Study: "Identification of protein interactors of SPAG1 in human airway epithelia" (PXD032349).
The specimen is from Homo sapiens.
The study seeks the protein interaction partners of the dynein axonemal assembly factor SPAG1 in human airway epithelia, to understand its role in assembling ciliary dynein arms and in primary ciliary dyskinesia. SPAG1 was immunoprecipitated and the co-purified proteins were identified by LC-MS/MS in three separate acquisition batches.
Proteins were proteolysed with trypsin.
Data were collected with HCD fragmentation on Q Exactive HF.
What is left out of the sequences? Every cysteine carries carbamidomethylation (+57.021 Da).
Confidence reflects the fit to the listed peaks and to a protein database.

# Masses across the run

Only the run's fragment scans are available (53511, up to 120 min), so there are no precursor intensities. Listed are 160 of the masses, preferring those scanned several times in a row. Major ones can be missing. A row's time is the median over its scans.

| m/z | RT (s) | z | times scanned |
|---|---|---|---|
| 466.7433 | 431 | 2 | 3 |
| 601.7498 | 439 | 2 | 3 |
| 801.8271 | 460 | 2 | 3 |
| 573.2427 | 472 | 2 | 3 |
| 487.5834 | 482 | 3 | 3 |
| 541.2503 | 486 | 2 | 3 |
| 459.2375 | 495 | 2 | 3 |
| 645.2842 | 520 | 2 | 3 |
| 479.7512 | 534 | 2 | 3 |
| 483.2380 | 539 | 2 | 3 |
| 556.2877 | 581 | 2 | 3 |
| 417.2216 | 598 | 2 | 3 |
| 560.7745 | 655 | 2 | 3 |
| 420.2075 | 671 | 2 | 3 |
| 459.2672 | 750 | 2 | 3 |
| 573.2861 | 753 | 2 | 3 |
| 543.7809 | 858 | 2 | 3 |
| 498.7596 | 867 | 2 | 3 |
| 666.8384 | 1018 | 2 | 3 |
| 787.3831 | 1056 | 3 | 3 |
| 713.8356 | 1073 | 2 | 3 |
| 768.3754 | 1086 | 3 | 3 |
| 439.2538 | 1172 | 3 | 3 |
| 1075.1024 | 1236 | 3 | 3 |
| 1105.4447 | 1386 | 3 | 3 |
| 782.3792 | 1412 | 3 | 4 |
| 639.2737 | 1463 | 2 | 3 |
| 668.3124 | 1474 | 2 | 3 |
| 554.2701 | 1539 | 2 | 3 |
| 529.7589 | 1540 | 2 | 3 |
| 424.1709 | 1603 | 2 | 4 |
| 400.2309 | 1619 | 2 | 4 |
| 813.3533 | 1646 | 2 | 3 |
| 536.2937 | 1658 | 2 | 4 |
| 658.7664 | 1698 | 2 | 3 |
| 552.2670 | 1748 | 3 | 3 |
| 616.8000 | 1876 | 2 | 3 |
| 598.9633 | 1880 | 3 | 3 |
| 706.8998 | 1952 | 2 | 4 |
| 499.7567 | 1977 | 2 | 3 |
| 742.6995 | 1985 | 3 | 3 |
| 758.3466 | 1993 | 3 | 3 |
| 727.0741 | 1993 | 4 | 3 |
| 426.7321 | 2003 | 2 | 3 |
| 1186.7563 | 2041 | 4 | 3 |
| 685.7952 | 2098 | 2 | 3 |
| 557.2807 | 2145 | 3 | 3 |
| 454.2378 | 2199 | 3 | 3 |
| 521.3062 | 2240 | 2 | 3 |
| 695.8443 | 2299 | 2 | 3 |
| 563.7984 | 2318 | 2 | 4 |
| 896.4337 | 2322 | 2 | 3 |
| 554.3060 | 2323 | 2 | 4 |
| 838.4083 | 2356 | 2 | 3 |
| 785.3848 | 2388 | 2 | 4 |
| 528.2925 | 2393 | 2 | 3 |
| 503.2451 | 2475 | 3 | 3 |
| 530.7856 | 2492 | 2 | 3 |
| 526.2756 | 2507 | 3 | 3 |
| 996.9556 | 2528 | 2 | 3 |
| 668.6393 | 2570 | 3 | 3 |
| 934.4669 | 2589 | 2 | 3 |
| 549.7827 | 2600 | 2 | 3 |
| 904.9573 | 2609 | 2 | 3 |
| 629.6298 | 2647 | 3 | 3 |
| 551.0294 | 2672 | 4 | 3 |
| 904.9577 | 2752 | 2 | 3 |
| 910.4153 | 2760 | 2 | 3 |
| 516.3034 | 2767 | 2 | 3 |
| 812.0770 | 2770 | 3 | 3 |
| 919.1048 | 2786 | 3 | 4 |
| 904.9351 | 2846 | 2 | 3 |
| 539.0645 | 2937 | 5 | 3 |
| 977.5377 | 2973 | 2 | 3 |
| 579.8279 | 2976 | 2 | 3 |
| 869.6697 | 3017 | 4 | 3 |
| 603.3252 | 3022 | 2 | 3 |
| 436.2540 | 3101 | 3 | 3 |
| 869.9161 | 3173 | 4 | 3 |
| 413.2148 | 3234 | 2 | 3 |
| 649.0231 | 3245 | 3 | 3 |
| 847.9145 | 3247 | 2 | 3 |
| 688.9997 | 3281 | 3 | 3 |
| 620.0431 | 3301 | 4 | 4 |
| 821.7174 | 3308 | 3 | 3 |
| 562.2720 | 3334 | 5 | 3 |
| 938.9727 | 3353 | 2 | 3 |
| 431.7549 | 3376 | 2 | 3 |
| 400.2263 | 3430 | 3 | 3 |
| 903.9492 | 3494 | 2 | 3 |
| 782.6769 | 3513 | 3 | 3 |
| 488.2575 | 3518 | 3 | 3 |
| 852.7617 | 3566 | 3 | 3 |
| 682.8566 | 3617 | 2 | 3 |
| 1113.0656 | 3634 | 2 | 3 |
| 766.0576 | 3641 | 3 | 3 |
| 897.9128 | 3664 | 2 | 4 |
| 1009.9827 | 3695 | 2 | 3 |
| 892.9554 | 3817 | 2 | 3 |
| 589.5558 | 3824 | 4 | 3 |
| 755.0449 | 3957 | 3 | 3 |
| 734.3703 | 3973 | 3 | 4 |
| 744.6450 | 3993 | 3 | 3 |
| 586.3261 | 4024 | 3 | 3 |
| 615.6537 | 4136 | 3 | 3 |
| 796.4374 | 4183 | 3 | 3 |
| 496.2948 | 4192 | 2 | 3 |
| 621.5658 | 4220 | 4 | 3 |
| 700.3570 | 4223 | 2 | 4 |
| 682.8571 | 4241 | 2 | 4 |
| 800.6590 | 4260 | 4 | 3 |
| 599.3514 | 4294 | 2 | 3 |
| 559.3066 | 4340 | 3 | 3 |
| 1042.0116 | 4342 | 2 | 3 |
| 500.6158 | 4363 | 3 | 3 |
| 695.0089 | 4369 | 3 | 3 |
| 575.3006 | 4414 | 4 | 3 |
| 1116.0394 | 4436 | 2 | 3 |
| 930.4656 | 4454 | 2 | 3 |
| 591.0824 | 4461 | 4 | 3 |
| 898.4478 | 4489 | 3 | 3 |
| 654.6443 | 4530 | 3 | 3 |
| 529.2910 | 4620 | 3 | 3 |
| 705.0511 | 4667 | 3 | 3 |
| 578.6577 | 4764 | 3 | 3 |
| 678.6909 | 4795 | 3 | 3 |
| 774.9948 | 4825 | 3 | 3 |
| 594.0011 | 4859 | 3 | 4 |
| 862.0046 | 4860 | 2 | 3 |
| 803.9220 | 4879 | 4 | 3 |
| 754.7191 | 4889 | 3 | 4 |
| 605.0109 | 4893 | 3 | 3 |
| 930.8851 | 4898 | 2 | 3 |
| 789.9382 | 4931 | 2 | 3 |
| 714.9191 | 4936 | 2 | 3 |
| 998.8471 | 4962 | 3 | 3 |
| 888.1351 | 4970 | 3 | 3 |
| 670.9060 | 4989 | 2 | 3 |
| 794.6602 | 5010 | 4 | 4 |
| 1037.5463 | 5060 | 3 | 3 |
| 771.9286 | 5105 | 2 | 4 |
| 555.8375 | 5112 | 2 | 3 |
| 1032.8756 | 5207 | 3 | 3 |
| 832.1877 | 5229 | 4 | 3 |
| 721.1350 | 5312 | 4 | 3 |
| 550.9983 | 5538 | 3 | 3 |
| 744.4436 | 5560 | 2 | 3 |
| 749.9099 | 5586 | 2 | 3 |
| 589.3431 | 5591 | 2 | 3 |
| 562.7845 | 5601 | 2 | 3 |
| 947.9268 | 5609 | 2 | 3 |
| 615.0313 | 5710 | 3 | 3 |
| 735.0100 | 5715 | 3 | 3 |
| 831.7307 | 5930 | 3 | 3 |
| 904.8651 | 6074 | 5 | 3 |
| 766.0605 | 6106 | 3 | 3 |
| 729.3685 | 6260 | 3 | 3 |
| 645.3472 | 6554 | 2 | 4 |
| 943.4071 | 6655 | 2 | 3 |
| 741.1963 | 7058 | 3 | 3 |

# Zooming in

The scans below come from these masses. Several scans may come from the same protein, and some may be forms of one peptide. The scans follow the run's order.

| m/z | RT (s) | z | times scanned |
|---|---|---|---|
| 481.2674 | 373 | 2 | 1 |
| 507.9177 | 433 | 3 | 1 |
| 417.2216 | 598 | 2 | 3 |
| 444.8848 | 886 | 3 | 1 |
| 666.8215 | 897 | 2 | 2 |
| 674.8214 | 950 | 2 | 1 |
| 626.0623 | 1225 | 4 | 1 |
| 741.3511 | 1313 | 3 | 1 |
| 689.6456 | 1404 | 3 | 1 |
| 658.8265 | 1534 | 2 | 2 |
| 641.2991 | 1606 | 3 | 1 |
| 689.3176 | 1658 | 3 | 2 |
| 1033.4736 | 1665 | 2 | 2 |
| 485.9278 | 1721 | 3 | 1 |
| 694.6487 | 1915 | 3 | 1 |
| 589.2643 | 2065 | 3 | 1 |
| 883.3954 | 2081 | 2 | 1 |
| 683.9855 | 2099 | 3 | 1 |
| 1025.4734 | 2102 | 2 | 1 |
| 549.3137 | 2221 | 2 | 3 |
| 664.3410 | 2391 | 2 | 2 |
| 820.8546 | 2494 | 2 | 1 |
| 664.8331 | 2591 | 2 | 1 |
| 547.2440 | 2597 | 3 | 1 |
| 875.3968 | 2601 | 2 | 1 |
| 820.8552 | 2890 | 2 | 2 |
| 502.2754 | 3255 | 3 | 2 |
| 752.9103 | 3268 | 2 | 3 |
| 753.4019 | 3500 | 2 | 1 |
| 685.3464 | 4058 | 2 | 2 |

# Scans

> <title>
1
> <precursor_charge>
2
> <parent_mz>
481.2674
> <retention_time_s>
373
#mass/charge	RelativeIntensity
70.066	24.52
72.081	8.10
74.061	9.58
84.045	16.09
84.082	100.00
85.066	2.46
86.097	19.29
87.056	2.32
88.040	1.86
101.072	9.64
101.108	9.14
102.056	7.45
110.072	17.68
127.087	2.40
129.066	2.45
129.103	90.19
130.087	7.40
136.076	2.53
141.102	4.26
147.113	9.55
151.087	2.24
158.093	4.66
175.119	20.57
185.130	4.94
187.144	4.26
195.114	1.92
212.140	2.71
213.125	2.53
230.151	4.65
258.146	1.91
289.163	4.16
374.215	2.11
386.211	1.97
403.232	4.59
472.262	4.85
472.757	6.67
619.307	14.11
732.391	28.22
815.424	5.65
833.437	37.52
Peak identities: y1 +R at 175.12, y3 +VE at 403.23, y5 +SE at 619.31, y6 +L at 732.39, y7 +T at 833.44, b2 +KT at 230.15, y1-NH3 at 158.09, y7-H2O at 815.42, b2-H2O at 212.14, b2-NH3 at 213.13, a1 at 101.11, prec-H2O(2+) at 472.26, prec-NH3(2+) at 472.76, imm. V at 72.08, imm. T at 74.06, imm. E-H2O at 84.05, imm. K-NH3 at 84.08, imm. L/I at 86.10, imm. E at 102.06
Peptide: KTLSEVER
Posterior probability: 99%
From: Sperm-associated antigen 1 (SPAG1, Q07617)

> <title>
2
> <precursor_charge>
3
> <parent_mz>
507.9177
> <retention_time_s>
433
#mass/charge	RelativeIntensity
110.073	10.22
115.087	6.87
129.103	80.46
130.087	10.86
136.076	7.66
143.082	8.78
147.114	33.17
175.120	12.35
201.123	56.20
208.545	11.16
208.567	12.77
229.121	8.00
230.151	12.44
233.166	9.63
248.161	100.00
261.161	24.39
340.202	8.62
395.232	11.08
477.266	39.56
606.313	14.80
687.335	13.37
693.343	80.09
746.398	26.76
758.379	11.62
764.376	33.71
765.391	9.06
Peak identities: y1 +K at 147.11, y2 +T at 248.16, y4 +TQ at 477.27, y5 +E at 606.31, y6 +S at 693.34, y7 +A at 764.38, b2 +DL at 229.12, b6 at 687.34, b7 +A at 758.38, y1-H2O at 129.10, y1-NH3 at 130.09, y2-H2O at 230.15, a2 at 201.12, int AA-CO at 115.09, int AA at 143.08
Peptide: DLKNSEAASETQTK
Posterior probability: 99%
From: Sperm-associated antigen 1 (SPAG1, Q07617)

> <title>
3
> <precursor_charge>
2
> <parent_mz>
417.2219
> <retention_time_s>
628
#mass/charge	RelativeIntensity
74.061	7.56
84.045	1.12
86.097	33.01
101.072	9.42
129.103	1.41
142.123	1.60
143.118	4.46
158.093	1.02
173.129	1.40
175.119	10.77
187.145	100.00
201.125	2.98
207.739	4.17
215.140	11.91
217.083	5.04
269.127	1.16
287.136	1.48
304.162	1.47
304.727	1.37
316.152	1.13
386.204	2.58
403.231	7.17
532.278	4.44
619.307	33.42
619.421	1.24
Relative to scan 1, this peptide measures about 128.09 Da lighter. Shared peaks include scan 1's y1, y3 and y5.
Peak identities: y1 +R at 175.12, y2 +E at 304.16, y3 +V at 403.23, y4 +E at 532.28, y5 +S at 619.31, b2 +TL at 215.14, y1-NH3 at 158.09, y2-NH3 at 287.14, y3-NH3 at 386.20, a1 at 74.06, a2 at 187.15, int LS-CO at 173.13, int LS at 201.13, int SE at 217.08, int SEV at 316.15, imm. E-H2O at 84.05, imm. L/I at 86.10
Peptide: TLSEVER
Posterior probability: 99%
From: Sperm-associated antigen 1 (SPAG1, Q07617)

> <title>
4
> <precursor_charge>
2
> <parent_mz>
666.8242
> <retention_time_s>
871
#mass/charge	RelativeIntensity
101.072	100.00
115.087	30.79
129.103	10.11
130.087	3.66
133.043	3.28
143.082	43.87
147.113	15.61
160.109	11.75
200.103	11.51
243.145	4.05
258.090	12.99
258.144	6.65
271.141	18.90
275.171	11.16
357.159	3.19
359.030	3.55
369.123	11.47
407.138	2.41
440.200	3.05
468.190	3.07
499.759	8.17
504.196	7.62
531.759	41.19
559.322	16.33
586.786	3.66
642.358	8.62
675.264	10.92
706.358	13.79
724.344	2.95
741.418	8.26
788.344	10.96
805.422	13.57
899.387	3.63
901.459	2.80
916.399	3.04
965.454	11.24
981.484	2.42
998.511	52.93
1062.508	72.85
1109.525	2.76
Peak identities: y1 +K at 147.11, y2 +Q at 275.17, y5 +GNI at 559.32, y6 +M[Oxidation] at 706.36, y7 +V at 805.42, y8 +C at 965.45, y9 +P at 1062.51, y9(2+) at 531.76, b2 +AA at 143.08, b3 +Q at 271.14, y1-H2O at 129.10, y1-NH3 at 130.09, y2-NH3 at 258.14, y6-CH4SO at 642.36, y8-CH4SO at 901.46, y9-CH4SO at 998.51, y9-CH4SO(2+) at 499.76, a2 at 115.09, a3 at 243.15, int AQ at 200.10, int PC at 258.09, int PCV at 357.16, int PCVM[Oxidation] at 504.20, int PCVM[Oxidation]GN at 675.26, imm. Q at 101.07, imm. C(cam) at 133.04
Peptide: AAQPCVM[Oxidation]GNIQK
Posterior probability: 99%
From: Sperm-associated antigen 1 (SPAG1, Q07617)

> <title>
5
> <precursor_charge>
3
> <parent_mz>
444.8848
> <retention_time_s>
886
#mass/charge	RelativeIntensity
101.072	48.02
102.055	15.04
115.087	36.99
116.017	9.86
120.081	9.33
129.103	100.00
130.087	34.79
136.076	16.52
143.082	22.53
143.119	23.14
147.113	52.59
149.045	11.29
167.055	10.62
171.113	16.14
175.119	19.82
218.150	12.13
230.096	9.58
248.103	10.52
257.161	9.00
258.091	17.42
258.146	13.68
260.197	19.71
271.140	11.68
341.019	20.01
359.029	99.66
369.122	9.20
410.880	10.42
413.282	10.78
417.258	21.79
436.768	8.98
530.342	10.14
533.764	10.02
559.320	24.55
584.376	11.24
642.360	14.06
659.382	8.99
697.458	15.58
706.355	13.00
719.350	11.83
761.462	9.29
The same neutral mass as scan 4, in a different charge state and at about the same time. Shared peaks include scan 4's b2, b3, y1, y5 and y6.
Peak identities: y1 +K at 147.11, y5 at 559.32, y6 +M[Oxidation] at 706.36, b2 +AA at 143.08, b3 +Q at 271.14, y1-H2O at 129.10, y1-NH3 at 130.09, y2-H2O at 257.16, y2-NH3 at 258.15, y6-CH4SO at 642.36, a2 at 115.09, imm. Q at 101.07
Peptide: AAQPCVM[Oxidation]GNIQK
Posterior probability: 90%
From: Sperm-associated antigen 1 (SPAG1, Q07617)

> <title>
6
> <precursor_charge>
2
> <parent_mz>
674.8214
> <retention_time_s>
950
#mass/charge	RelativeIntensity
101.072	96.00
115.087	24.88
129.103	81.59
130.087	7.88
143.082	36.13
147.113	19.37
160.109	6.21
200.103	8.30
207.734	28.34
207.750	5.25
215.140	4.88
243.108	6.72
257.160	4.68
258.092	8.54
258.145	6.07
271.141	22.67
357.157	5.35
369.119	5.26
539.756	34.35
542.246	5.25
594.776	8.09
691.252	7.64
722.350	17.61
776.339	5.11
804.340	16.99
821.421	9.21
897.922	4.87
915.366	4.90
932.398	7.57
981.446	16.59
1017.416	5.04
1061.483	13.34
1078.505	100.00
Relative to scan 4, this peptide measures about 15.99 Da heavier. Shared peaks include that scan's b2, b3 and y1. Shifted by that mass, divided by the ion's charge: scan 4's y6 to 722.35, y7 to 821.42, y8 to 981.45, y9 to 1078.51, y9(2+) to 539.76.
Peak identities: y1 +K at 147.11, y6 at 722.35, y7 +V at 821.42, y8 +C at 981.45, y9 +P at 1078.51, y9(2+) at 539.76, b2 +AA at 143.08, b3 +Q at 271.14, y1-H2O at 129.10, y1-NH3 at 130.09, y2-H2O at 257.16, y2-NH3 at 258.15, y9-NH3 at 1061.48, a2 at 115.09, int AQ at 200.10, int PC at 258.09, int PCV at 357.16, int PCVM[Dioxidation]GN at 691.25, imm. Q at 101.07
Peptide: AAQPCVM[Dioxidation]GNIQK
Posterior probability: 85%
From: Sperm-associated antigen 1 (SPAG1, Q07617)

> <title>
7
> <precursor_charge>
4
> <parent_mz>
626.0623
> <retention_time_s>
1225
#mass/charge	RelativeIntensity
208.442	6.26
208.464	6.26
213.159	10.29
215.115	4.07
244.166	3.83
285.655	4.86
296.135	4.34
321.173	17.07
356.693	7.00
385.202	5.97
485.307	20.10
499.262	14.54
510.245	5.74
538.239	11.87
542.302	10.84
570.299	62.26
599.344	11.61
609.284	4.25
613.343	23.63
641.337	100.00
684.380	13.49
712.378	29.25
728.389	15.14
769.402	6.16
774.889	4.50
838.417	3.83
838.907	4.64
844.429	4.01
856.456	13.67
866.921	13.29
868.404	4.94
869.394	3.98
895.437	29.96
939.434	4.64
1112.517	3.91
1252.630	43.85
Peak identities: y5 at 485.31, y6 +N at 599.34, y7 +E at 728.39, y9 +GA at 856.46, y14 at 1252.63, y19(2+) at 838.42, y20(2+) +G at 866.92, y21(2+) +G at 895.44, b5 at 499.26, b6 +A at 570.30, b6(2+) at 285.66, b7 +A at 641.34, b7(2+) at 321.17, b8 +A at 712.38, b8(2+) at 356.69, b9 +G at 769.40, b9(2+) at 385.20, b27-H2O(2+) at 1112.52, a6 at 542.30, a7 at 613.34, a8 at 684.38, int TGH at 296.14
Peptide: [Acetyl]-RASAAAAAGGGATGHPGGGQGAENPAGLK
Posterior probability: 35%
From: Sperm-associated antigen 1 (SPAG1, Q07617), if the peptide is right

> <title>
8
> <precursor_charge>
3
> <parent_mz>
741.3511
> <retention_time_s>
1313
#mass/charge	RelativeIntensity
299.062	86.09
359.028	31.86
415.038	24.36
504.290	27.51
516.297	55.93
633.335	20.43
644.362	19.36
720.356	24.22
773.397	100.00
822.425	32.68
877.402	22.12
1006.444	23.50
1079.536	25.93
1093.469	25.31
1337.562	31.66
Peak identities: y5 at 504.29, y6 +E at 633.34, y8 +DE at 877.40, y9 +E at 1006.44, y10 +S at 1093.47, b4 at 516.30, b5 +Q at 644.36, b6 +E at 773.40
Peptide: RM[Oxidation]VIQEIENSEDEEGKSGR
Posterior probability: 90%
From: Sperm-associated antigen 1 (SPAG1, Q07617)

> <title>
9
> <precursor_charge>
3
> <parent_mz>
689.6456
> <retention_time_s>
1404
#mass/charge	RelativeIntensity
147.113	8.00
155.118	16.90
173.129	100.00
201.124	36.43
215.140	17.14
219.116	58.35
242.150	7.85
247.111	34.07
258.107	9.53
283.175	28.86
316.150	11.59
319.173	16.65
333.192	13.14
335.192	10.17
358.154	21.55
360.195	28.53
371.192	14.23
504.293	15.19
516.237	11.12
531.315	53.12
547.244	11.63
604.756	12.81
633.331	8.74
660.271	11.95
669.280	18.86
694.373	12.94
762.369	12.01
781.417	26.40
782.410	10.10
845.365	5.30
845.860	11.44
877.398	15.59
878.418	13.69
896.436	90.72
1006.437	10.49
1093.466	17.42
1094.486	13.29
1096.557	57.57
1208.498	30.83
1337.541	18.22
Compared with scan 8, this peptide measures about 155.12 Da lighter. Recurring here: scan 8's y5, y6, y8, y9 and y10.
Peak identities: y3 +SGR at 319.17, y5 +GK at 504.29, y6 +E at 633.33, y7 +E at 762.37, y8 +D at 877.40, y9 +E at 1006.44, y10 +S at 1093.47, y10(2+) at 547.24, y11 +N[Deamidated] at 1208.50, y11(2+) at 604.76, y12 +E at 1337.54, y12(2+) at 669.28, b2 +M[Oxidation]V at 247.11, b3 +I at 360.20, y12-H2O(2+) at 660.27, y15-H2O(2+) at 845.37, y15-NH3(2+) at 845.86, a2 at 219.12, int IQE at 371.19
Peptide: M[Oxidation]VIQEIEN[Deamidated]SEDEEGKSGR
Posterior probability: 99%
From: Sperm-associated antigen 1 (SPAG1, Q07617)

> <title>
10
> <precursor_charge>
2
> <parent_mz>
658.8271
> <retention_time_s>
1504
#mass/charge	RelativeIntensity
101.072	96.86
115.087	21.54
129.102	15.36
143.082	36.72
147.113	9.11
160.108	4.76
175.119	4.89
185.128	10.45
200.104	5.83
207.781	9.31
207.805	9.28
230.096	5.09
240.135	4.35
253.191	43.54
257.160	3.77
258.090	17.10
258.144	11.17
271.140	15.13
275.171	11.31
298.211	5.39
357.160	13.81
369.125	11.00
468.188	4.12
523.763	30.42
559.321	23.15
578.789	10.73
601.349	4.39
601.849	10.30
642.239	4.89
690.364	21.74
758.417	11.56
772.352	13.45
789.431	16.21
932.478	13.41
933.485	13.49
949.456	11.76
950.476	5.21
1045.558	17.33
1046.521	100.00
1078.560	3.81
Against scan 5, the neutral mass is about 15.99 Da lighter. Recurring here: that scan's b2, b3, y1 and y5. Shifted by that mass: that scan's y6 to 690.36.
Peak identities: y1 +K at 147.11, y2 +Q at 275.17, y5 +GNI at 559.32, y6 +M at 690.36, y7 +V at 789.43, y8 +C at 949.46, y9 +P at 1046.52, y9(2+) at 523.76, b2 +AA at 143.08, b3 +Q at 271.14, y1-H2O at 129.10, y2-H2O at 257.16, y2-NH3 at 258.14, a2 at 115.09, int AQ at 200.10, int PC-CO at 230.10, int PC at 258.09, int PCV at 357.16, imm. Q at 101.07
Peptide: AAQPCVMGNIQK
Posterior probability: 99%
From: Sperm-associated antigen 1 (SPAG1, Q07617)

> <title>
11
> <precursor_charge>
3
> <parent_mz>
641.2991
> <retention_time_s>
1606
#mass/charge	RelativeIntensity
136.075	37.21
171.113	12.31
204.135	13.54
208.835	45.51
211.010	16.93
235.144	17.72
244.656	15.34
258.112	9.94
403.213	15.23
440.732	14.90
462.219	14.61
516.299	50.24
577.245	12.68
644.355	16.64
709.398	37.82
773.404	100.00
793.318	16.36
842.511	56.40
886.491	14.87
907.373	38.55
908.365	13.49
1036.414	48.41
Relative to scan 8, this peptide measures about 300.16 Da lighter. The peaks in common include scan 8's b4, b5 and b6. Moved by the same mass: that scan's y5 to 204.14 (y2 here), y8 to 577.25 (y5 here), y10 to 793.32 (y7 here).
Peak identities: y2 +GK at 204.14, y4 +EE at 462.22, y5 +D at 577.25, y7 +SE at 793.32, y8 +N at 907.37, y9 +E at 1036.41, b3 +RM[Oxidation]V at 403.21, b4 +I at 516.30, b5 +Q at 644.36, b6 +E at 773.40, b7 +I at 886.49, b6-CH4SO at 709.40
Peptide: RM[Oxidation]VIQEIENSEDEEGK
Posterior probability: 99%
From: Sperm-associated antigen 1 (SPAG1, Q07617)

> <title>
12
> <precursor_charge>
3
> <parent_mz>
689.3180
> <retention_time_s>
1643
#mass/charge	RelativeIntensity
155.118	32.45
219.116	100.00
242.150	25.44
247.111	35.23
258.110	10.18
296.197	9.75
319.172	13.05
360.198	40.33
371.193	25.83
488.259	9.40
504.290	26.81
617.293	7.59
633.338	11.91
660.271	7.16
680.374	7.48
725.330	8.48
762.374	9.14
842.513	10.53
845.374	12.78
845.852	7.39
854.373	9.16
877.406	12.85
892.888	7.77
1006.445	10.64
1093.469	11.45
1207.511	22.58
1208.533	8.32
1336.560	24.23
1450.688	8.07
Relative to scan 9, this peptide measures about 0.98 Da lighter. Recurring here: scan 9's b3, y3, y5, y6, y7, y8, y9 and y10. Shifted by that mass: scan 9's y11 to 1207.51, y12 to 1336.56.
Peak identities: y3 +SGR at 319.17, y5 +GK at 504.29, y6 +E at 633.34, y7 +E at 762.37, y8 +D at 877.41, y9 +E at 1006.45, y10 +S at 1093.47, y11 +N at 1207.51, y12 +E at 1336.56, y13(2+) +I at 725.33, b2 +M[Oxidation]V at 247.11, b3 +I at 360.20, b4 +Q at 488.26, b5 +E at 617.29, y12-NH3(2+) at 660.27, y15-NH3(2+) at 845.37, b3-CH4SO at 296.20, a2 at 219.12, int IQ at 242.15, int QE at 258.11, int IQE at 371.19
Peptide: M[Oxidation]VIQEIENSEDEEGKSGR
Posterior probability: 99%
From: Sperm-associated antigen 1 (SPAG1, Q07617)

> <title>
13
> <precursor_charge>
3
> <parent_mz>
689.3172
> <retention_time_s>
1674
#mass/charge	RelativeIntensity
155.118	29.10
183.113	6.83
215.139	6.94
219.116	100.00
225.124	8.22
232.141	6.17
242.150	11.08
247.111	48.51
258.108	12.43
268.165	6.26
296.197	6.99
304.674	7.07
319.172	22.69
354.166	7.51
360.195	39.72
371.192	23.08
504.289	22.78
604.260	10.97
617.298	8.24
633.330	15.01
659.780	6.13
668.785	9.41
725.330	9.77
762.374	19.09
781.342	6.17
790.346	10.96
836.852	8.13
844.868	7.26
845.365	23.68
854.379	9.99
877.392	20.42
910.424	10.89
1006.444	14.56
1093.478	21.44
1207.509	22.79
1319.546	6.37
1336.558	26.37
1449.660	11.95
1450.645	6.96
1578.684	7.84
Same precursor as scan 12. The peaks in common include scan 12's y6, y7, y8, y9, y10, y11, y12 and y13(2+).
Peak identities: y2 +GR at 232.14, y3 +S at 319.17, y5 +GK at 504.29, y6 +E at 633.33, y7 +E at 762.37, y8 +D at 877.39, y9 +E at 1006.44, y10 +S at 1093.48, y11 +N at 1207.51, y11(2+) at 604.26, y12 +E at 1336.56, y12(2+) at 668.79, y13 +I at 1449.66, y13(2+) at 725.33, y14 +E at 1578.68, y16(2+) +IQ at 910.42, b2 +M[Oxidation]V at 247.11, b3 +I at 360.20, b5 +QE at 617.30, y12-NH3 at 1319.55, y12-H2O(2+) at 659.78, y14-NH3(2+) at 781.34, y15-H2O(2+) at 844.87, y15-NH3(2+) at 845.37, b2-CH4SO at 183.11, b3-CH4SO at 296.20, a2 at 219.12, int IQ at 242.15, int QE at 258.11, int IQE at 371.19
Peptide: M[Oxidation]VIQEIENSEDEEGKSGR
Posterior probability: 99%
From: Sperm-associated antigen 1 (SPAG1, Q07617)

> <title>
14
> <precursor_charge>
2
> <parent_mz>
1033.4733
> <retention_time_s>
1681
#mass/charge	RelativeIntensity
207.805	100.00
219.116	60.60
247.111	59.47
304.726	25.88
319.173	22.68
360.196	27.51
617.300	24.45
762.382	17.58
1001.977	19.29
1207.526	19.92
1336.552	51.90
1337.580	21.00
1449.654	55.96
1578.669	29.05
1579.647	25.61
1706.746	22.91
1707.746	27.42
Same neutral mass as scan 12, at another charge. Recurring here: that scan's b2, b3, b5, y3, y7, y11 and y12.
Peak identities: y3 +SGR at 319.17, y7 at 762.38, y11 at 1207.53, y12 +E at 1336.55, y13 +I at 1449.65, y14 +E at 1578.67, y15 +Q at 1706.75, b2 +M[Oxidation]V at 247.11, b3 +I at 360.20, b5 +QE at 617.30, a2 at 219.12, y15 isotope at 1707.75
Peptide: M[Oxidation]VIQEIENSEDEEGKSGR
Posterior probability: 90%
From: Sperm-associated antigen 1 (SPAG1, Q07617)

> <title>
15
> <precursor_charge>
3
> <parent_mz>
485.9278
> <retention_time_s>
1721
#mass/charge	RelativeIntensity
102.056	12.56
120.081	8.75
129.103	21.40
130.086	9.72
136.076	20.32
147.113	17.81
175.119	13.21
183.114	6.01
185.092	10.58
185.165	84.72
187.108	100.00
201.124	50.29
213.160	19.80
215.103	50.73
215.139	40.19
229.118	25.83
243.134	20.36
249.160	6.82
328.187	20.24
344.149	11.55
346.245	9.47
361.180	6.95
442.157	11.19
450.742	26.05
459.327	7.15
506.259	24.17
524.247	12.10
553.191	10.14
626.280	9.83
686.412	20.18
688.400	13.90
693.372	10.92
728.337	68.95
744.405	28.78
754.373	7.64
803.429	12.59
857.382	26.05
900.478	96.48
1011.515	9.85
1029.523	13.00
Peak identities: y1 +K at 147.11, y3 +AK at 346.25, y4 +L at 459.33, y6 +ND at 688.40, y7 +D at 803.43, y8 +P at 900.48, y8(2+) at 450.74, y9 +E at 1029.52, b2 +VL at 213.16, b3 +D at 328.19, y1-H2O at 129.10, y1-NH3 at 130.09, y9-H2O at 1011.52, y9-H2O(2+) at 506.26, a2 at 185.17, int PDND at 442.16, int PDNDLA at 626.28, imm. E at 102.06
Peptide: VLDVEPDNDLAKK
Posterior probability: 99%
From: Sperm-associated antigen 1 (SPAG1, Q07617)

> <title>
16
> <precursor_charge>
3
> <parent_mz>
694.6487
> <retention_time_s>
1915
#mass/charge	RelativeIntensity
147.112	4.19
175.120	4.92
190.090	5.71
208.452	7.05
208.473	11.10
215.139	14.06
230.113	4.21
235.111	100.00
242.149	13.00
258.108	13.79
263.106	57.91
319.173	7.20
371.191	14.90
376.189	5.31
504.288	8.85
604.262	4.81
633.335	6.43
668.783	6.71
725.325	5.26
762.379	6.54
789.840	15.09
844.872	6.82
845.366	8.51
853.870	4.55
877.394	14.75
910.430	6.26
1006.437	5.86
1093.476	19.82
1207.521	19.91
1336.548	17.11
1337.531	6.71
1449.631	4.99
Relative to scan 12, the neutral mass is about 15.99 Da heavier. The peaks in common include that scan's y6, y7, y8, y9, y10, y11, y12 and y13(2+). Moved by the same mass: that scan's b2 to 263.11, b3 to 376.19.
Peak identities: y1 +R at 175.12, y3 +SG at 319.17, y5 +GK at 504.29, y6 +E at 633.34, y7 +E at 762.38, y8 +D at 877.39, y9 +E at 1006.44, y10 +S at 1093.48, y11 +N at 1207.52, y11(2+) at 604.26, y12 +E at 1336.55, y12(2+) at 668.78, y13(2+) +I at 725.33, y14(2+) +E at 789.84, y15(2+) +Q at 853.87, y16(2+) +I at 910.43, b2 +M[Dioxidation]V at 263.11, b3 +I at 376.19, b12 at 1449.63, y15-H2O(2+) at 844.87, y15-NH3(2+) at 845.37, a2 at 235.11, int QE-CO at 230.11, int IQ at 242.15, int QE at 258.11, int IQE at 371.19
Peptide: M[Dioxidation]VIQEIENSEDEEGKSGR
Posterior probability: 85%
From: Sperm-associated antigen 1 (SPAG1, Q07617)

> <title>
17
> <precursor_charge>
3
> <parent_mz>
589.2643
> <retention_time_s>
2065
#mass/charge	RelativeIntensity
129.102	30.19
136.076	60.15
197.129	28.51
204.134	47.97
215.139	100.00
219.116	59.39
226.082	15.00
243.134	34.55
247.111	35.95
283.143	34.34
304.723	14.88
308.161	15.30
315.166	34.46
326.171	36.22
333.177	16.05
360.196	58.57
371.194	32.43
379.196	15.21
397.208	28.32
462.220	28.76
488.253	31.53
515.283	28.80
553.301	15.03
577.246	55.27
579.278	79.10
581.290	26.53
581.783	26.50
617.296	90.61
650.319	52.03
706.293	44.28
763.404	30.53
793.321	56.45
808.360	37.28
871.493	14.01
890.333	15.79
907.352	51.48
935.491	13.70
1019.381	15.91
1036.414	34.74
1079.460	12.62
Compared with scan 11, the neutral mass is about 156.10 Da lighter. The peaks in common include scan 11's y2, y4, y5, y7 and y9. Shifted by that mass: scan 11's b3 to 247.11 (b2 here), b4 to 360.20 (b3 here), b5 to 488.25 (b4 here), b6 to 617.30 (b5 here).
Peak identities: y2 +GK at 204.13, y3 +E at 333.18, y4 +E at 462.22, y5 +D at 577.25, y6 +E at 706.29, y7 +S at 793.32, y9 +EN at 1036.41, b2 +M[Oxidation]V at 247.11, b3 +I at 360.20, b4 +Q at 488.25, b5 +E at 617.30, y1-H2O at 129.10, y3-H2O at 315.17, y8-NH3 at 890.33, y9-NH3 at 1019.38, b5-CH4SO at 553.30, a2 at 219.12, int EI-CO at 215.14, int EI at 243.13, int IQE at 371.19
Peptide: M[Oxidation]VIQEIENSEDEEGK
Posterior probability: 99%
From: Sperm-associated antigen 1 (SPAG1, Q07617)

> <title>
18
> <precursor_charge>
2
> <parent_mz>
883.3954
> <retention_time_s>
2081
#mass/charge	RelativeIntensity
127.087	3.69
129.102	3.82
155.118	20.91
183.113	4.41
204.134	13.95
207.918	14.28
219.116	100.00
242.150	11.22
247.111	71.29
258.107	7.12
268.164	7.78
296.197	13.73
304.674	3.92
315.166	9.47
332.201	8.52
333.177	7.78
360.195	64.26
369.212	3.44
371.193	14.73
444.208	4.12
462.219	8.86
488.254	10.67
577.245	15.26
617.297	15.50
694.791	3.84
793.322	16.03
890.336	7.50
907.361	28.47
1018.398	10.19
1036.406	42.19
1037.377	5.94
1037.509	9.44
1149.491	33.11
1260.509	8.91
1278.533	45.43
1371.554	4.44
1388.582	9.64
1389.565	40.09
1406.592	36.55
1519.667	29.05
The same neutral mass as scan 17, in a different charge state and at about the same time. The peaks in common include scan 17's b4, b5, y2, y3, y4, y5, y7 and y9.
Peak identities: y2 +GK at 204.13, y3 +E at 333.18, y4 +E at 462.22, y5 +D at 577.25, y7 +SE at 793.32, y8 +N at 907.36, y9 +E at 1036.41, y10 +I at 1149.49, y11 +E at 1278.53, y12 +Q at 1406.59, y13 +I at 1519.67, b2 +M[Oxidation]V at 247.11, b3 +I at 360.20, b4 +Q at 488.25, b5 +E at 617.30, y1-H2O at 129.10, y3-H2O at 315.17, y4-H2O at 444.21, y8-NH3 at 890.34, y9-H2O at 1018.40, y12-H2O at 1388.58, y12-NH3 at 1389.57, y12-H2O(2+) at 694.79, b2-CH4SO at 183.11, b3-CH4SO at 296.20, a2 at 219.12, a3 at 332.20, int IQ at 242.15, int QE at 258.11, int IQE at 371.19
Peptide: M[Oxidation]VIQEIENSEDEEGK
Posterior probability: 99%
From: Sperm-associated antigen 1 (SPAG1, Q07617)

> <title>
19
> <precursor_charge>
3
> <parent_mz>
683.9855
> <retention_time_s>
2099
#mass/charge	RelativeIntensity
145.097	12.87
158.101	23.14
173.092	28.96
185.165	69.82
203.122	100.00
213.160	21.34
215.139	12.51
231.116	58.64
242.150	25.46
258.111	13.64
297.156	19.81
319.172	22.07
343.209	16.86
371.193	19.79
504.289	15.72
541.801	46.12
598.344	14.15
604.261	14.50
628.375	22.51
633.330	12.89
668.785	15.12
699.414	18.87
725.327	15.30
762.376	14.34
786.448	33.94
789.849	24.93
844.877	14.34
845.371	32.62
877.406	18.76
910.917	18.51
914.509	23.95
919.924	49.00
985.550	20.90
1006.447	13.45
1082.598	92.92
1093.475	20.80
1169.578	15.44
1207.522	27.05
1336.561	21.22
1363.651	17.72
Compared with scan 13, the neutral mass is about 16.00 Da lighter. Shared peaks include that scan's y8, y9, y10, y11, y11(2+), y12, y12(2+) and y13(2+). Moved by the same mass: that scan's b2 to 231.12.
Peak identities: y3 +SGR at 319.17, y5 +GK at 504.29, y6 +E at 633.33, y7 +E at 762.38, y8 +D at 877.41, y9 +E at 1006.45, y10 +S at 1093.48, y11 +N at 1207.52, y11(2+) at 604.26, y12 +E at 1336.56, y12(2+) at 668.79, y13(2+) +I at 725.33, y14(2+) +E at 789.85, b2 +MV at 231.12, y15-H2O(2+) at 844.88, y15-NH3(2+) at 845.37, a2 at 203.12, int VI-CO at 185.17, int VI at 213.16, int IQ at 242.15, int QE at 258.11, int IQE at 371.19
Peptide: MVIQEIENSEDEEGKSGR
Posterior probability: 99%
From: Sperm-associated antigen 1 (SPAG1, Q07617)

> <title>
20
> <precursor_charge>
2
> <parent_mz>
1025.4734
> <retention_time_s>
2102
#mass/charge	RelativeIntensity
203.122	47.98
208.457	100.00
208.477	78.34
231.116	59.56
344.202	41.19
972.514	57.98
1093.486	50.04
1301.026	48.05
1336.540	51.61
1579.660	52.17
The same neutral mass as scan 19, in a different charge state and at about the same time. Shared peaks include scan 19's b2, y10 and y12.
Peak identities: y10 at 1093.49, y12 +EN at 1336.54, b2 +MV at 231.12, b3 +I at 344.20, a2 at 203.12
Peptide: MVIQEIENSEDEEGKSGR
Posterior probability: 60%
From: Sperm-associated antigen 1 (SPAG1, Q07617), if the peptide is right

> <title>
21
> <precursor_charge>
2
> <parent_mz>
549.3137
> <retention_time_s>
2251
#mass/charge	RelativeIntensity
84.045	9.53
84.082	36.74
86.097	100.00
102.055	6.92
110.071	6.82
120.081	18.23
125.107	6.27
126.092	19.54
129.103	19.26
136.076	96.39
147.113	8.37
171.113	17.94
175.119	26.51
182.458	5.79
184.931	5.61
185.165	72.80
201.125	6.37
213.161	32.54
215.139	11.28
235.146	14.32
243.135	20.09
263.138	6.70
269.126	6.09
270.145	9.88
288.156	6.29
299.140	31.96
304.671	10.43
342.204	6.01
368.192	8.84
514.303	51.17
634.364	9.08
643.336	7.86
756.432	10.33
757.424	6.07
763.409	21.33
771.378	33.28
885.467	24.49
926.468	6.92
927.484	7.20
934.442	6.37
Peak identities: y1 +K at 147.11, y5 at 514.30, y6 +E at 643.34, y7 +L at 756.43, y8 +E at 885.47, b2 +VL at 213.16, b3 +E at 342.20, y1-H2O at 129.10, a2 at 185.17, int PGN at 269.13, int PGNV at 368.19, imm. E-H2O at 84.05, imm. K-NH3 at 84.08, imm. L/I at 86.10, imm. E at 102.06
Peptide: VLELEPGNVK
Posterior probability: 99%
From: Sperm-associated antigen 1 (SPAG1, Q07617)

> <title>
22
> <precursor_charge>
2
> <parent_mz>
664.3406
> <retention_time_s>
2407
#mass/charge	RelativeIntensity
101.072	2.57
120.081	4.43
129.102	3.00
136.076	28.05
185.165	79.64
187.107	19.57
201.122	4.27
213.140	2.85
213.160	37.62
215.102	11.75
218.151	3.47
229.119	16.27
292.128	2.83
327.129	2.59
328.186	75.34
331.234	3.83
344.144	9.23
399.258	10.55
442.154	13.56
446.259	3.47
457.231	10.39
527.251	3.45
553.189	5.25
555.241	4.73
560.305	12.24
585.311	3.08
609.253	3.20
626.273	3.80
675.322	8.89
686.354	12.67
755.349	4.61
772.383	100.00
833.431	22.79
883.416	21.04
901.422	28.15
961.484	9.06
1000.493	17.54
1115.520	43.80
Against scan 15, the neutral mass is about 128.09 Da lighter. Recurring here: that scan's b2 and b3. Shifted by that mass: that scan's y3 to 218.15 (y2 here), y4 to 331.23 (y3 here), y6 to 560.31 (y5 here), y7 to 675.32 (y6 here), y8 to 772.38 (y7 here).
Peak identities: y2 +AK at 218.15, y3 +L at 331.23, y4 +D at 446.26, y5 +N at 560.31, y6 +D at 675.32, y7 +P at 772.38, y8 +E at 901.42, y9 +V at 1000.49, y10 +D at 1115.52, b2 +VL at 213.16, b3 +D at 328.19, y1-H2O at 129.10, y2-NH3 at 201.12, y7-NH3 at 755.35, y8-H2O at 883.42, a2 at 185.17, int DV-CO at 187.11, int DV at 215.10, int LD at 229.12, int PDN at 327.13, int DVE at 344.14, int PDND at 442.15, int LDVE at 457.23, int PDNDL at 555.24, int PDNDLA at 626.27
Peptide: VLDVEPDNDLAK
Posterior probability: 99%
From: Sperm-associated antigen 1 (SPAG1, Q07617)

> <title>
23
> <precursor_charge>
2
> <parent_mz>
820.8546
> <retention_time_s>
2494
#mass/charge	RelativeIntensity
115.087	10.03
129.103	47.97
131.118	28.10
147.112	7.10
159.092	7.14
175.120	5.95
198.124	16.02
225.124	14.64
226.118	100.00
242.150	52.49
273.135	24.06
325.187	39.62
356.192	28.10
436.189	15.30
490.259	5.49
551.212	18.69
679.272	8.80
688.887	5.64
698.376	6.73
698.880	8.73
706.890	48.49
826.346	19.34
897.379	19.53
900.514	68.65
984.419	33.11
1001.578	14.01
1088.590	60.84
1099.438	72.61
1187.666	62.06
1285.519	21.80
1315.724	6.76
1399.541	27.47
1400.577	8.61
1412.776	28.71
Peak identities: y1 +K at 147.11, y3 +CE at 436.19, y4 +D at 551.21, y5 +Q at 679.27, y6 +F at 826.35, y7 +A at 897.38, y8 +S at 984.42, y9 +N[Deamidated] at 1099.44, y10 +W at 1285.52, y11 +N at 1399.54, b2 +LQ at 242.15, b3 +N at 356.19, y1-H2O at 129.10, b2-NH3 at 225.12, imm. W at 159.09
Peptide: LQNWN[Deamidated]SAFQDCEK
Posterior probability: 99%
From: Sperm-associated antigen 1 (SPAG1, Q07617)

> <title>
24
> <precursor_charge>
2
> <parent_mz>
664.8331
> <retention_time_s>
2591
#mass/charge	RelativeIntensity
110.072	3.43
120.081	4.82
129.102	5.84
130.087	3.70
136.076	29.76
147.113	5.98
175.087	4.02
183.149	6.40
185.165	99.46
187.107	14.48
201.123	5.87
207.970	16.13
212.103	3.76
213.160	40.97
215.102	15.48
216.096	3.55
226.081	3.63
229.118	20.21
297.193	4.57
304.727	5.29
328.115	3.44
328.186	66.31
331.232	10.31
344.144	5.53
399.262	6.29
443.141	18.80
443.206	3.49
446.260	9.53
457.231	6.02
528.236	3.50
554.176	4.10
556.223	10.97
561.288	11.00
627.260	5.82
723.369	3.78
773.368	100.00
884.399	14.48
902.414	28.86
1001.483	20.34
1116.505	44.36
Against scan 22, the neutral mass is about 0.98 Da heavier. Recurring here: scan 22's b2, b3, y3 and y4. Moved by the same mass: that scan's y5 to 561.29, y7 to 773.37, y8 to 902.41, y9 to 1001.48, y10 to 1116.51.
Peak identities: y1 +K at 147.11, y3 +LA at 331.23, y4 +D at 446.26, y5 +N[Deamidated] at 561.29, y7 +PD at 773.37, y8 +E at 902.41, y9 +V at 1001.48, y10 +D at 1116.51, b2 +VL at 213.16, b3 +D at 328.19, y1-H2O at 129.10, y1-NH3 at 130.09, y2-NH3 at 201.12, y8-H2O at 884.40, a2 at 185.17, int DV-CO at 187.11, int DV at 215.10, int LD at 229.12, int PDN[Deamidated] at 328.12, int DVE at 344.14, int PDN[Deamidated]D at 443.14, int LDVE at 457.23, int PDN[Deamidated]DL at 556.22, int PDN[Deamidated]DLA at 627.26
Peptide: VLDVEPDN[Deamidated]DLAK
Posterior probability: 99%
From: Sperm-associated antigen 1 (SPAG1, Q07617)

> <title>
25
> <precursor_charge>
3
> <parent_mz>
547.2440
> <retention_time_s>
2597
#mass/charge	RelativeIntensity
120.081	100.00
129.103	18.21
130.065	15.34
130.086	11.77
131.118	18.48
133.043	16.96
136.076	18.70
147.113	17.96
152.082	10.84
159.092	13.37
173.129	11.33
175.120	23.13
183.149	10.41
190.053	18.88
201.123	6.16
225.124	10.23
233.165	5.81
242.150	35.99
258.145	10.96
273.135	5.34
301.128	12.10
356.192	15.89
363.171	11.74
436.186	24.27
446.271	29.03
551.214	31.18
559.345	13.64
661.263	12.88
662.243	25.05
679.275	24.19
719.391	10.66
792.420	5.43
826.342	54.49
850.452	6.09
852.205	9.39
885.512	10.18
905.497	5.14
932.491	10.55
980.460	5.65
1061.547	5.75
Relative to scan 23, the neutral mass is about 0.98 Da lighter. Shared peaks include scan 23's b2, b3, y1, y3, y4, y5 and y6.
Peak identities: y1 +K at 147.11, y3 +CE at 436.19, y4 +D at 551.21, y5 +Q at 679.28, y6 +F at 826.34, b2 +LQ at 242.15, b3 +N at 356.19, y1-H2O at 129.10, y1-NH3 at 130.09, y2-H2O at 258.15, y5-H2O at 661.26, y5-NH3 at 662.24, b2-NH3 at 225.12, int NW-CO at 273.14, int NW at 301.13, imm. F at 120.08, imm. C(cam) at 133.04, imm. W at 159.09
Peptide: LQNWNSAFQDCEK
Posterior probability: 99%
From: Sperm-associated antigen 1 (SPAG1, Q07617)

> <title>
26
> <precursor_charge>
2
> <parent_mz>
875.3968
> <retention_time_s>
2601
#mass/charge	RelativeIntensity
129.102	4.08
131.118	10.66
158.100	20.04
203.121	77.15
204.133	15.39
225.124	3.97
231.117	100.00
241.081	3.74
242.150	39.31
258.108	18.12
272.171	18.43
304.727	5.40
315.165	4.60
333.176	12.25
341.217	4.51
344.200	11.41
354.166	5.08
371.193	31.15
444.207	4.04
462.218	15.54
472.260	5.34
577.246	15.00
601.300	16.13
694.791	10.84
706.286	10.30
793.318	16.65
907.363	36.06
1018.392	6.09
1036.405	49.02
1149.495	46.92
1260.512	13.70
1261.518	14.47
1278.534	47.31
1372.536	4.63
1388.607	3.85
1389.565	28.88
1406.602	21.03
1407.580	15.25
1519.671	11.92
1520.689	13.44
Relative to scan 17, the neutral mass is about 15.99 Da lighter. Recurring here: that scan's y2, y3, y4, y5, y6, y7 and y9. Moved by the same mass: scan 17's b2 to 231.12, b3 to 344.20, b4 to 472.26, b5 to 601.30.
Peak identities: y2 +GK at 204.13, y3 +E at 333.18, y4 +E at 462.22, y5 +D at 577.25, y6 +E at 706.29, y7 +S at 793.32, y8 +N at 907.36, y9 +E at 1036.41, y10 +I at 1149.50, y11 +E at 1278.53, y12 +Q at 1406.60, y13 +I at 1519.67, b2 +MV at 231.12, b3 +I at 344.20, b4 +Q at 472.26, b5 +E at 601.30, y1-H2O at 129.10, y3-H2O at 315.17, y4-H2O at 444.21, y9-H2O at 1018.39, y11-H2O at 1260.51, y11-NH3 at 1261.52, y12-NH3 at 1389.57, y12-H2O(2+) at 694.79, a2 at 203.12, int IQ at 242.15, int QE at 258.11, int VIQ at 341.22, int IQE at 371.19
Peptide: MVIQEIENSEDEEGK
Posterior probability: 99%
From: Sperm-associated antigen 1 (SPAG1, Q07617)

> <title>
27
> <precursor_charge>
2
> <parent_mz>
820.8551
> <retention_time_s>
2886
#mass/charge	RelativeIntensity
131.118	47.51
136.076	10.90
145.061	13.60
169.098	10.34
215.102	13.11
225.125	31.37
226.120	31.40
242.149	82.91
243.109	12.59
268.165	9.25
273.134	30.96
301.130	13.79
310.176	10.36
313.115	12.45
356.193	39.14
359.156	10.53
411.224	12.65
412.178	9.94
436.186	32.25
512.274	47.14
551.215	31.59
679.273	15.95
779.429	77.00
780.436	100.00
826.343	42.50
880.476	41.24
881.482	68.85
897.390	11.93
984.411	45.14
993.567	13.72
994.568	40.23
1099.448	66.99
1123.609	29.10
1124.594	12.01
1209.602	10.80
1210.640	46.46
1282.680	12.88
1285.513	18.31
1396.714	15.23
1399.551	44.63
The same precursor as scan 23, but 7 min later. Recurring here: scan 23's y4, y5, y6, y7, y8, y9, y10 and y11.
Peak identities: y3 +CEK at 436.19, y4 +D at 551.22, y5 +Q at 679.27, y6 +F at 826.34, y7 +A at 897.39, y8 +S at 984.41, y9 +N[Deamidated] at 1099.45, y10 +W at 1285.51, y11 +N at 1399.55, b2 +LQ at 242.15, b3 +N at 356.19, b2-NH3 at 225.13
Peptide: LQNWN[Deamidated]SAFQDCEK
Posterior probability: 99%
From: Sperm-associated antigen 1 (SPAG1, Q07617)

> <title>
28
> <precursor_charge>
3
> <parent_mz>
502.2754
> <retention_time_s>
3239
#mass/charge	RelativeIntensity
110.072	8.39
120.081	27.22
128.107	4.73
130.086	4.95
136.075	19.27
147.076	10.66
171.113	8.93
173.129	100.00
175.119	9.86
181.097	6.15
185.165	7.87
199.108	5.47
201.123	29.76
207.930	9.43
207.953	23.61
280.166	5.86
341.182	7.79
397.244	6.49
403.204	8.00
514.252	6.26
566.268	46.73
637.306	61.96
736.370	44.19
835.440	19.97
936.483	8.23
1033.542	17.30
Peak identities: y1 +R at 175.12, y3 +NN at 403.20, y4 +Y at 566.27, y5 +A at 637.31, y6 +V at 736.37, y7 +V at 835.44, y8 +T at 936.48, y9 +P at 1033.54, b2 +SI at 201.12, b4-H2O at 341.18, a2 at 173.13, int VA at 171.11, int PT-H2O at 181.10, int PT at 199.11, int PTVV at 397.24, imm. Y at 136.08
Peptide: SISALPTVVAYNNR
Posterior probability: 99%
From: Sperm-associated antigen 1 (SPAG1, Q07617)

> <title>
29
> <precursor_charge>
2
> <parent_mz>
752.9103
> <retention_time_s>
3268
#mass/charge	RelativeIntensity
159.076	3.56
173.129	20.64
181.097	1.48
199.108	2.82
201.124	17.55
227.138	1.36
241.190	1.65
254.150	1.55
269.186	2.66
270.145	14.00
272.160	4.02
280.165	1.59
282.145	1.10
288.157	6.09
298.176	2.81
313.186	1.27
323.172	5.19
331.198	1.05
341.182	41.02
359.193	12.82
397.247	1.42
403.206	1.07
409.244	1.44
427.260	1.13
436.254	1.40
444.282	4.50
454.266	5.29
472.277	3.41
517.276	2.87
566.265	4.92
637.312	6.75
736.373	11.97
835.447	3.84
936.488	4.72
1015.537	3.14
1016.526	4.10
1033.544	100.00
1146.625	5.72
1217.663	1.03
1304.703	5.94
Same neutral mass as scan 28, at another charge and at about the same time. Shared peaks include that scan's b2, y3, y4, y5, y6, y7, y8 and y9.
Peak identities: y3 +NNR at 403.21, y4 +Y at 566.27, y5 +A at 637.31, y6 +V at 736.37, y7 +V at 835.45, y8 +T at 936.49, y9 +P at 1033.54, y9(2+) at 517.28, y10 +L at 1146.63, y11 +A at 1217.66, y12 +S at 1304.70, b2 +SI at 201.12, b3 +S at 288.16, b4 +A at 359.19, b5 +L at 472.28, y9-H2O at 1015.54, y9-NH3 at 1016.53, b3-H2O at 270.15, b4-H2O at 341.18, b5-H2O at 454.27, a2 at 173.13, a4 at 331.20, a5 at 444.28, int SA at 159.08, int PT-H2O at 181.10, int PT at 199.11, int ISA-H2O at 254.15, int ISA at 272.16, int PTV-H2O at 280.17, int PTV at 298.18, int PTVV at 397.25
Peptide: SISALPTVVAYNNR
Posterior probability: 99%
From: Sperm-associated antigen 1 (SPAG1, Q07617)

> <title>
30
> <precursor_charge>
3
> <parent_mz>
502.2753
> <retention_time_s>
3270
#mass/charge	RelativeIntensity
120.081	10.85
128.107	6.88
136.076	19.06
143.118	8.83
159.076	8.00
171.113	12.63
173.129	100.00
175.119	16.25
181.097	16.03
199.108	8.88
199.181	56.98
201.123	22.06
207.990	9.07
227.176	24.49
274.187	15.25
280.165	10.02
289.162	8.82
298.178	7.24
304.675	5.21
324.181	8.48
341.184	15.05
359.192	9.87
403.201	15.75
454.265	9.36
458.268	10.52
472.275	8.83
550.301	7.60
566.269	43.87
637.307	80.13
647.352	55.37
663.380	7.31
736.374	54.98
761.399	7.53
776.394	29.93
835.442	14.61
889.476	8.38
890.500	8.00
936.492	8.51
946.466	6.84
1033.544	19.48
The same precursor as scan 28. The peaks in common include scan 28's y1, y3, y4, y5, y6, y7, y8 and y9.
Peak identities: y1 +R at 175.12, y2 +N at 289.16, y3 +N at 403.20, y4 +Y at 566.27, y5 +A at 637.31, y6 +V at 736.37, y7 +V at 835.44, y8 +T at 936.49, y9 +P at 1033.54, b2 +SI at 201.12, b4 +SA at 359.19, b5 +L at 472.28, b4-H2O at 341.18, b5-H2O at 454.27, a2 at 173.13, int VA-CO at 143.12, int SA at 159.08, int VA at 171.11, int PT-H2O at 181.10, int PT at 199.11, int PTV-H2O at 280.17, int PTV at 298.18, imm. Y at 136.08
Peptide: SISALPTVVAYNNR
Posterior probability: 99%
From: Sperm-associated antigen 1 (SPAG1, Q07617)

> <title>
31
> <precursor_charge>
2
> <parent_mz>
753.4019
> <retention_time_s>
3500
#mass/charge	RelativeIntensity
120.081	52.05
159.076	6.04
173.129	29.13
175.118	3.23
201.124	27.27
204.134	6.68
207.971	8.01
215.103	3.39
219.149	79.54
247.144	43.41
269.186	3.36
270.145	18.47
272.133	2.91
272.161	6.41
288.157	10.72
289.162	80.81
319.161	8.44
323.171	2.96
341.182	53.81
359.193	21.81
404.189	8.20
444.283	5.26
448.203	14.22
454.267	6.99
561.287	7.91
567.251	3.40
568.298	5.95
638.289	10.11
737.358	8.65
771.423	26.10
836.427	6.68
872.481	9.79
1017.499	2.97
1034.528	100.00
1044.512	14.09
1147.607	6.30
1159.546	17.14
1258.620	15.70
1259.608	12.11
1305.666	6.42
Against scan 29, this peptide measures about 0.98 Da heavier. Shared peaks include that scan's b2, b3 and b4. Moved by the same mass: that scan's y3 to 404.19, y4 to 567.25, y5 to 638.29, y6 to 737.36, y7 to 836.43.
Peak identities: y1 +R at 175.12, y2 +N at 289.16, y3 +N[Deamidated] at 404.19, y4 +Y at 567.25, y5 +A at 638.29, y6 +V at 737.36, y7 +V at 836.43, y9 +PT at 1034.53, y10 +L at 1147.61, b2 +SI at 201.12, b3 +S at 288.16, b4 +A at 359.19, y2-NH3 at 272.13, y9-NH3 at 1017.50, b3-H2O at 270.15, b4-H2O at 341.18, b5-H2O at 454.27, a2 at 173.13, int SA at 159.08, int ISA at 272.16
Peptide: SISALPTVVAYN[Deamidated]NR
Posterior probability: 99%
From: Sperm-associated antigen 1 (SPAG1, Q07617)

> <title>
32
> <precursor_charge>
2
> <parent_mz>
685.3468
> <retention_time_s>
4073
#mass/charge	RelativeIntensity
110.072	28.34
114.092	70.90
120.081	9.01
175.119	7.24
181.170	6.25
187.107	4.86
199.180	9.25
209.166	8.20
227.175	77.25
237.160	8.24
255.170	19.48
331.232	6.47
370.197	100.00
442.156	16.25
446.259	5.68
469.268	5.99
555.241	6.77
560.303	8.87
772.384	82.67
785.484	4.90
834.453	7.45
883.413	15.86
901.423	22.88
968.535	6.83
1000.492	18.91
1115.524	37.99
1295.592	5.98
Compared with scan 22, the neutral mass is about 42.01 Da heavier. Recurring here: that scan's y3, y4, y5, y7, y8, y9 and y10. Moved by the same mass: scan 22's b2 to 255.17, b3 to 370.20.
Peak identities: y3 +LAK at 331.23, y4 +D at 446.26, y5 +N at 560.30, y7 +PD at 772.38, y8 +E at 901.42, y9 +V at 1000.49, y10 +D at 1115.52, b2 +[Acetyl]-VL at 255.17, b3 +D at 370.20, b4 +V at 469.27, y8-H2O at 883.41, b2-H2O at 237.16, a1 at 114.09, a2 at 227.18, int PDND at 442.16, int PDNDL at 555.24
Peptide: [Acetyl]-VLDVEPDNDLAK
Posterior probability: 85%
From: Sperm-associated antigen 1 (SPAG1, Q07617)

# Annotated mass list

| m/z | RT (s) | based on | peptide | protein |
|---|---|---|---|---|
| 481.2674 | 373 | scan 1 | KTLSEVER | SPAG1 |
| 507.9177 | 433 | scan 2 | DLKNSEAASETQTK | SPAG1 |
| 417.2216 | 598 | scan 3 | TLSEVER | SPAG1 |
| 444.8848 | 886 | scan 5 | AAQPCVM[Oxidation]GNIQK | SPAG1 |
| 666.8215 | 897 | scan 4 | AAQPCVM[Oxidation]GNIQK | SPAG1 |
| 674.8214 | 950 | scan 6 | AAQPCVM[Dioxidation]GNIQK | SPAG1 |
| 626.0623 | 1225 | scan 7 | [Acetyl]-RASAAAAAGGGATGHPGGGQGAENPAGLK (only a guess) | SPAG1, if the peptide is right |
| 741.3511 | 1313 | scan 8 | RM[Oxidation]VIQEIENSEDEEGKSGR | SPAG1 |
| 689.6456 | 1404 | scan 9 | M[Oxidation]VIQEIEN[Deamidated]SEDEEGKSGR | SPAG1 |
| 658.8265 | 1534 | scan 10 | AAQPCVMGNIQK | SPAG1 |
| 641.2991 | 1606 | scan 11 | RM[Oxidation]VIQEIENSEDEEGK | SPAG1 |
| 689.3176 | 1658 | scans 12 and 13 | M[Oxidation]VIQEIENSEDEEGKSGR | SPAG1 |
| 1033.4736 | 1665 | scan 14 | M[Oxidation]VIQEIENSEDEEGKSGR | SPAG1 |
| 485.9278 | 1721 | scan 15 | VLDVEPDNDLAKK | SPAG1 |
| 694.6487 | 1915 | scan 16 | M[Dioxidation]VIQEIENSEDEEGKSGR | SPAG1 |
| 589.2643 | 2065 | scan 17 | M[Oxidation]VIQEIENSEDEEGK | SPAG1 |
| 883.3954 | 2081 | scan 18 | M[Oxidation]VIQEIENSEDEEGK | SPAG1 |
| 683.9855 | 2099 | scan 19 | MVIQEIENSEDEEGKSGR | SPAG1 |
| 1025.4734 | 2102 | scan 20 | MVIQEIENSEDEEGKSGR (uncertain) | SPAG1, if the peptide is right |
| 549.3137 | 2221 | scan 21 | VLELEPGNVK | SPAG1 |
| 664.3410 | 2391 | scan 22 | VLDVEPDNDLAK | SPAG1 |
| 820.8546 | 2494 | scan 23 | LQNWN[Deamidated]SAFQDCEK | SPAG1 |
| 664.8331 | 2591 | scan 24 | VLDVEPDN[Deamidated]DLAK | SPAG1 |
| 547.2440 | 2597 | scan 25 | LQNWNSAFQDCEK | SPAG1 |
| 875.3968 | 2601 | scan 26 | MVIQEIENSEDEEGK | SPAG1 |
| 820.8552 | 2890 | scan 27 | LQNWN[Deamidated]SAFQDCEK | SPAG1 |
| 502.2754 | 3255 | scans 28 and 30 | SISALPTVVAYNNR | SPAG1 |
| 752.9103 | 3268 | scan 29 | SISALPTVVAYNNR | SPAG1 |
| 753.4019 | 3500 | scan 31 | SISALPTVVAYN[Deamidated]NR | SPAG1 |
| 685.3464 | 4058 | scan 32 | [Acetyl]-VLDVEPDNDLAK | SPAG1 |

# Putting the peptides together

- Scans 1, 2, 3, 4, 5, 6, 8, 9, 10, 11, 12, 13, 14, 15, 16, 17, 18, 19, 21, 22, 23, 24, 25, 26, 27, 28, 29, 30, 31 and 32: 13 peptides of Sperm-associated antigen 1 (SPAG1, Q07617). These scans cover residues 235-248, 255-277, 302-335, 338-356 and 376-387 of its 926 residues. Scans 7 and 20 may belong here too.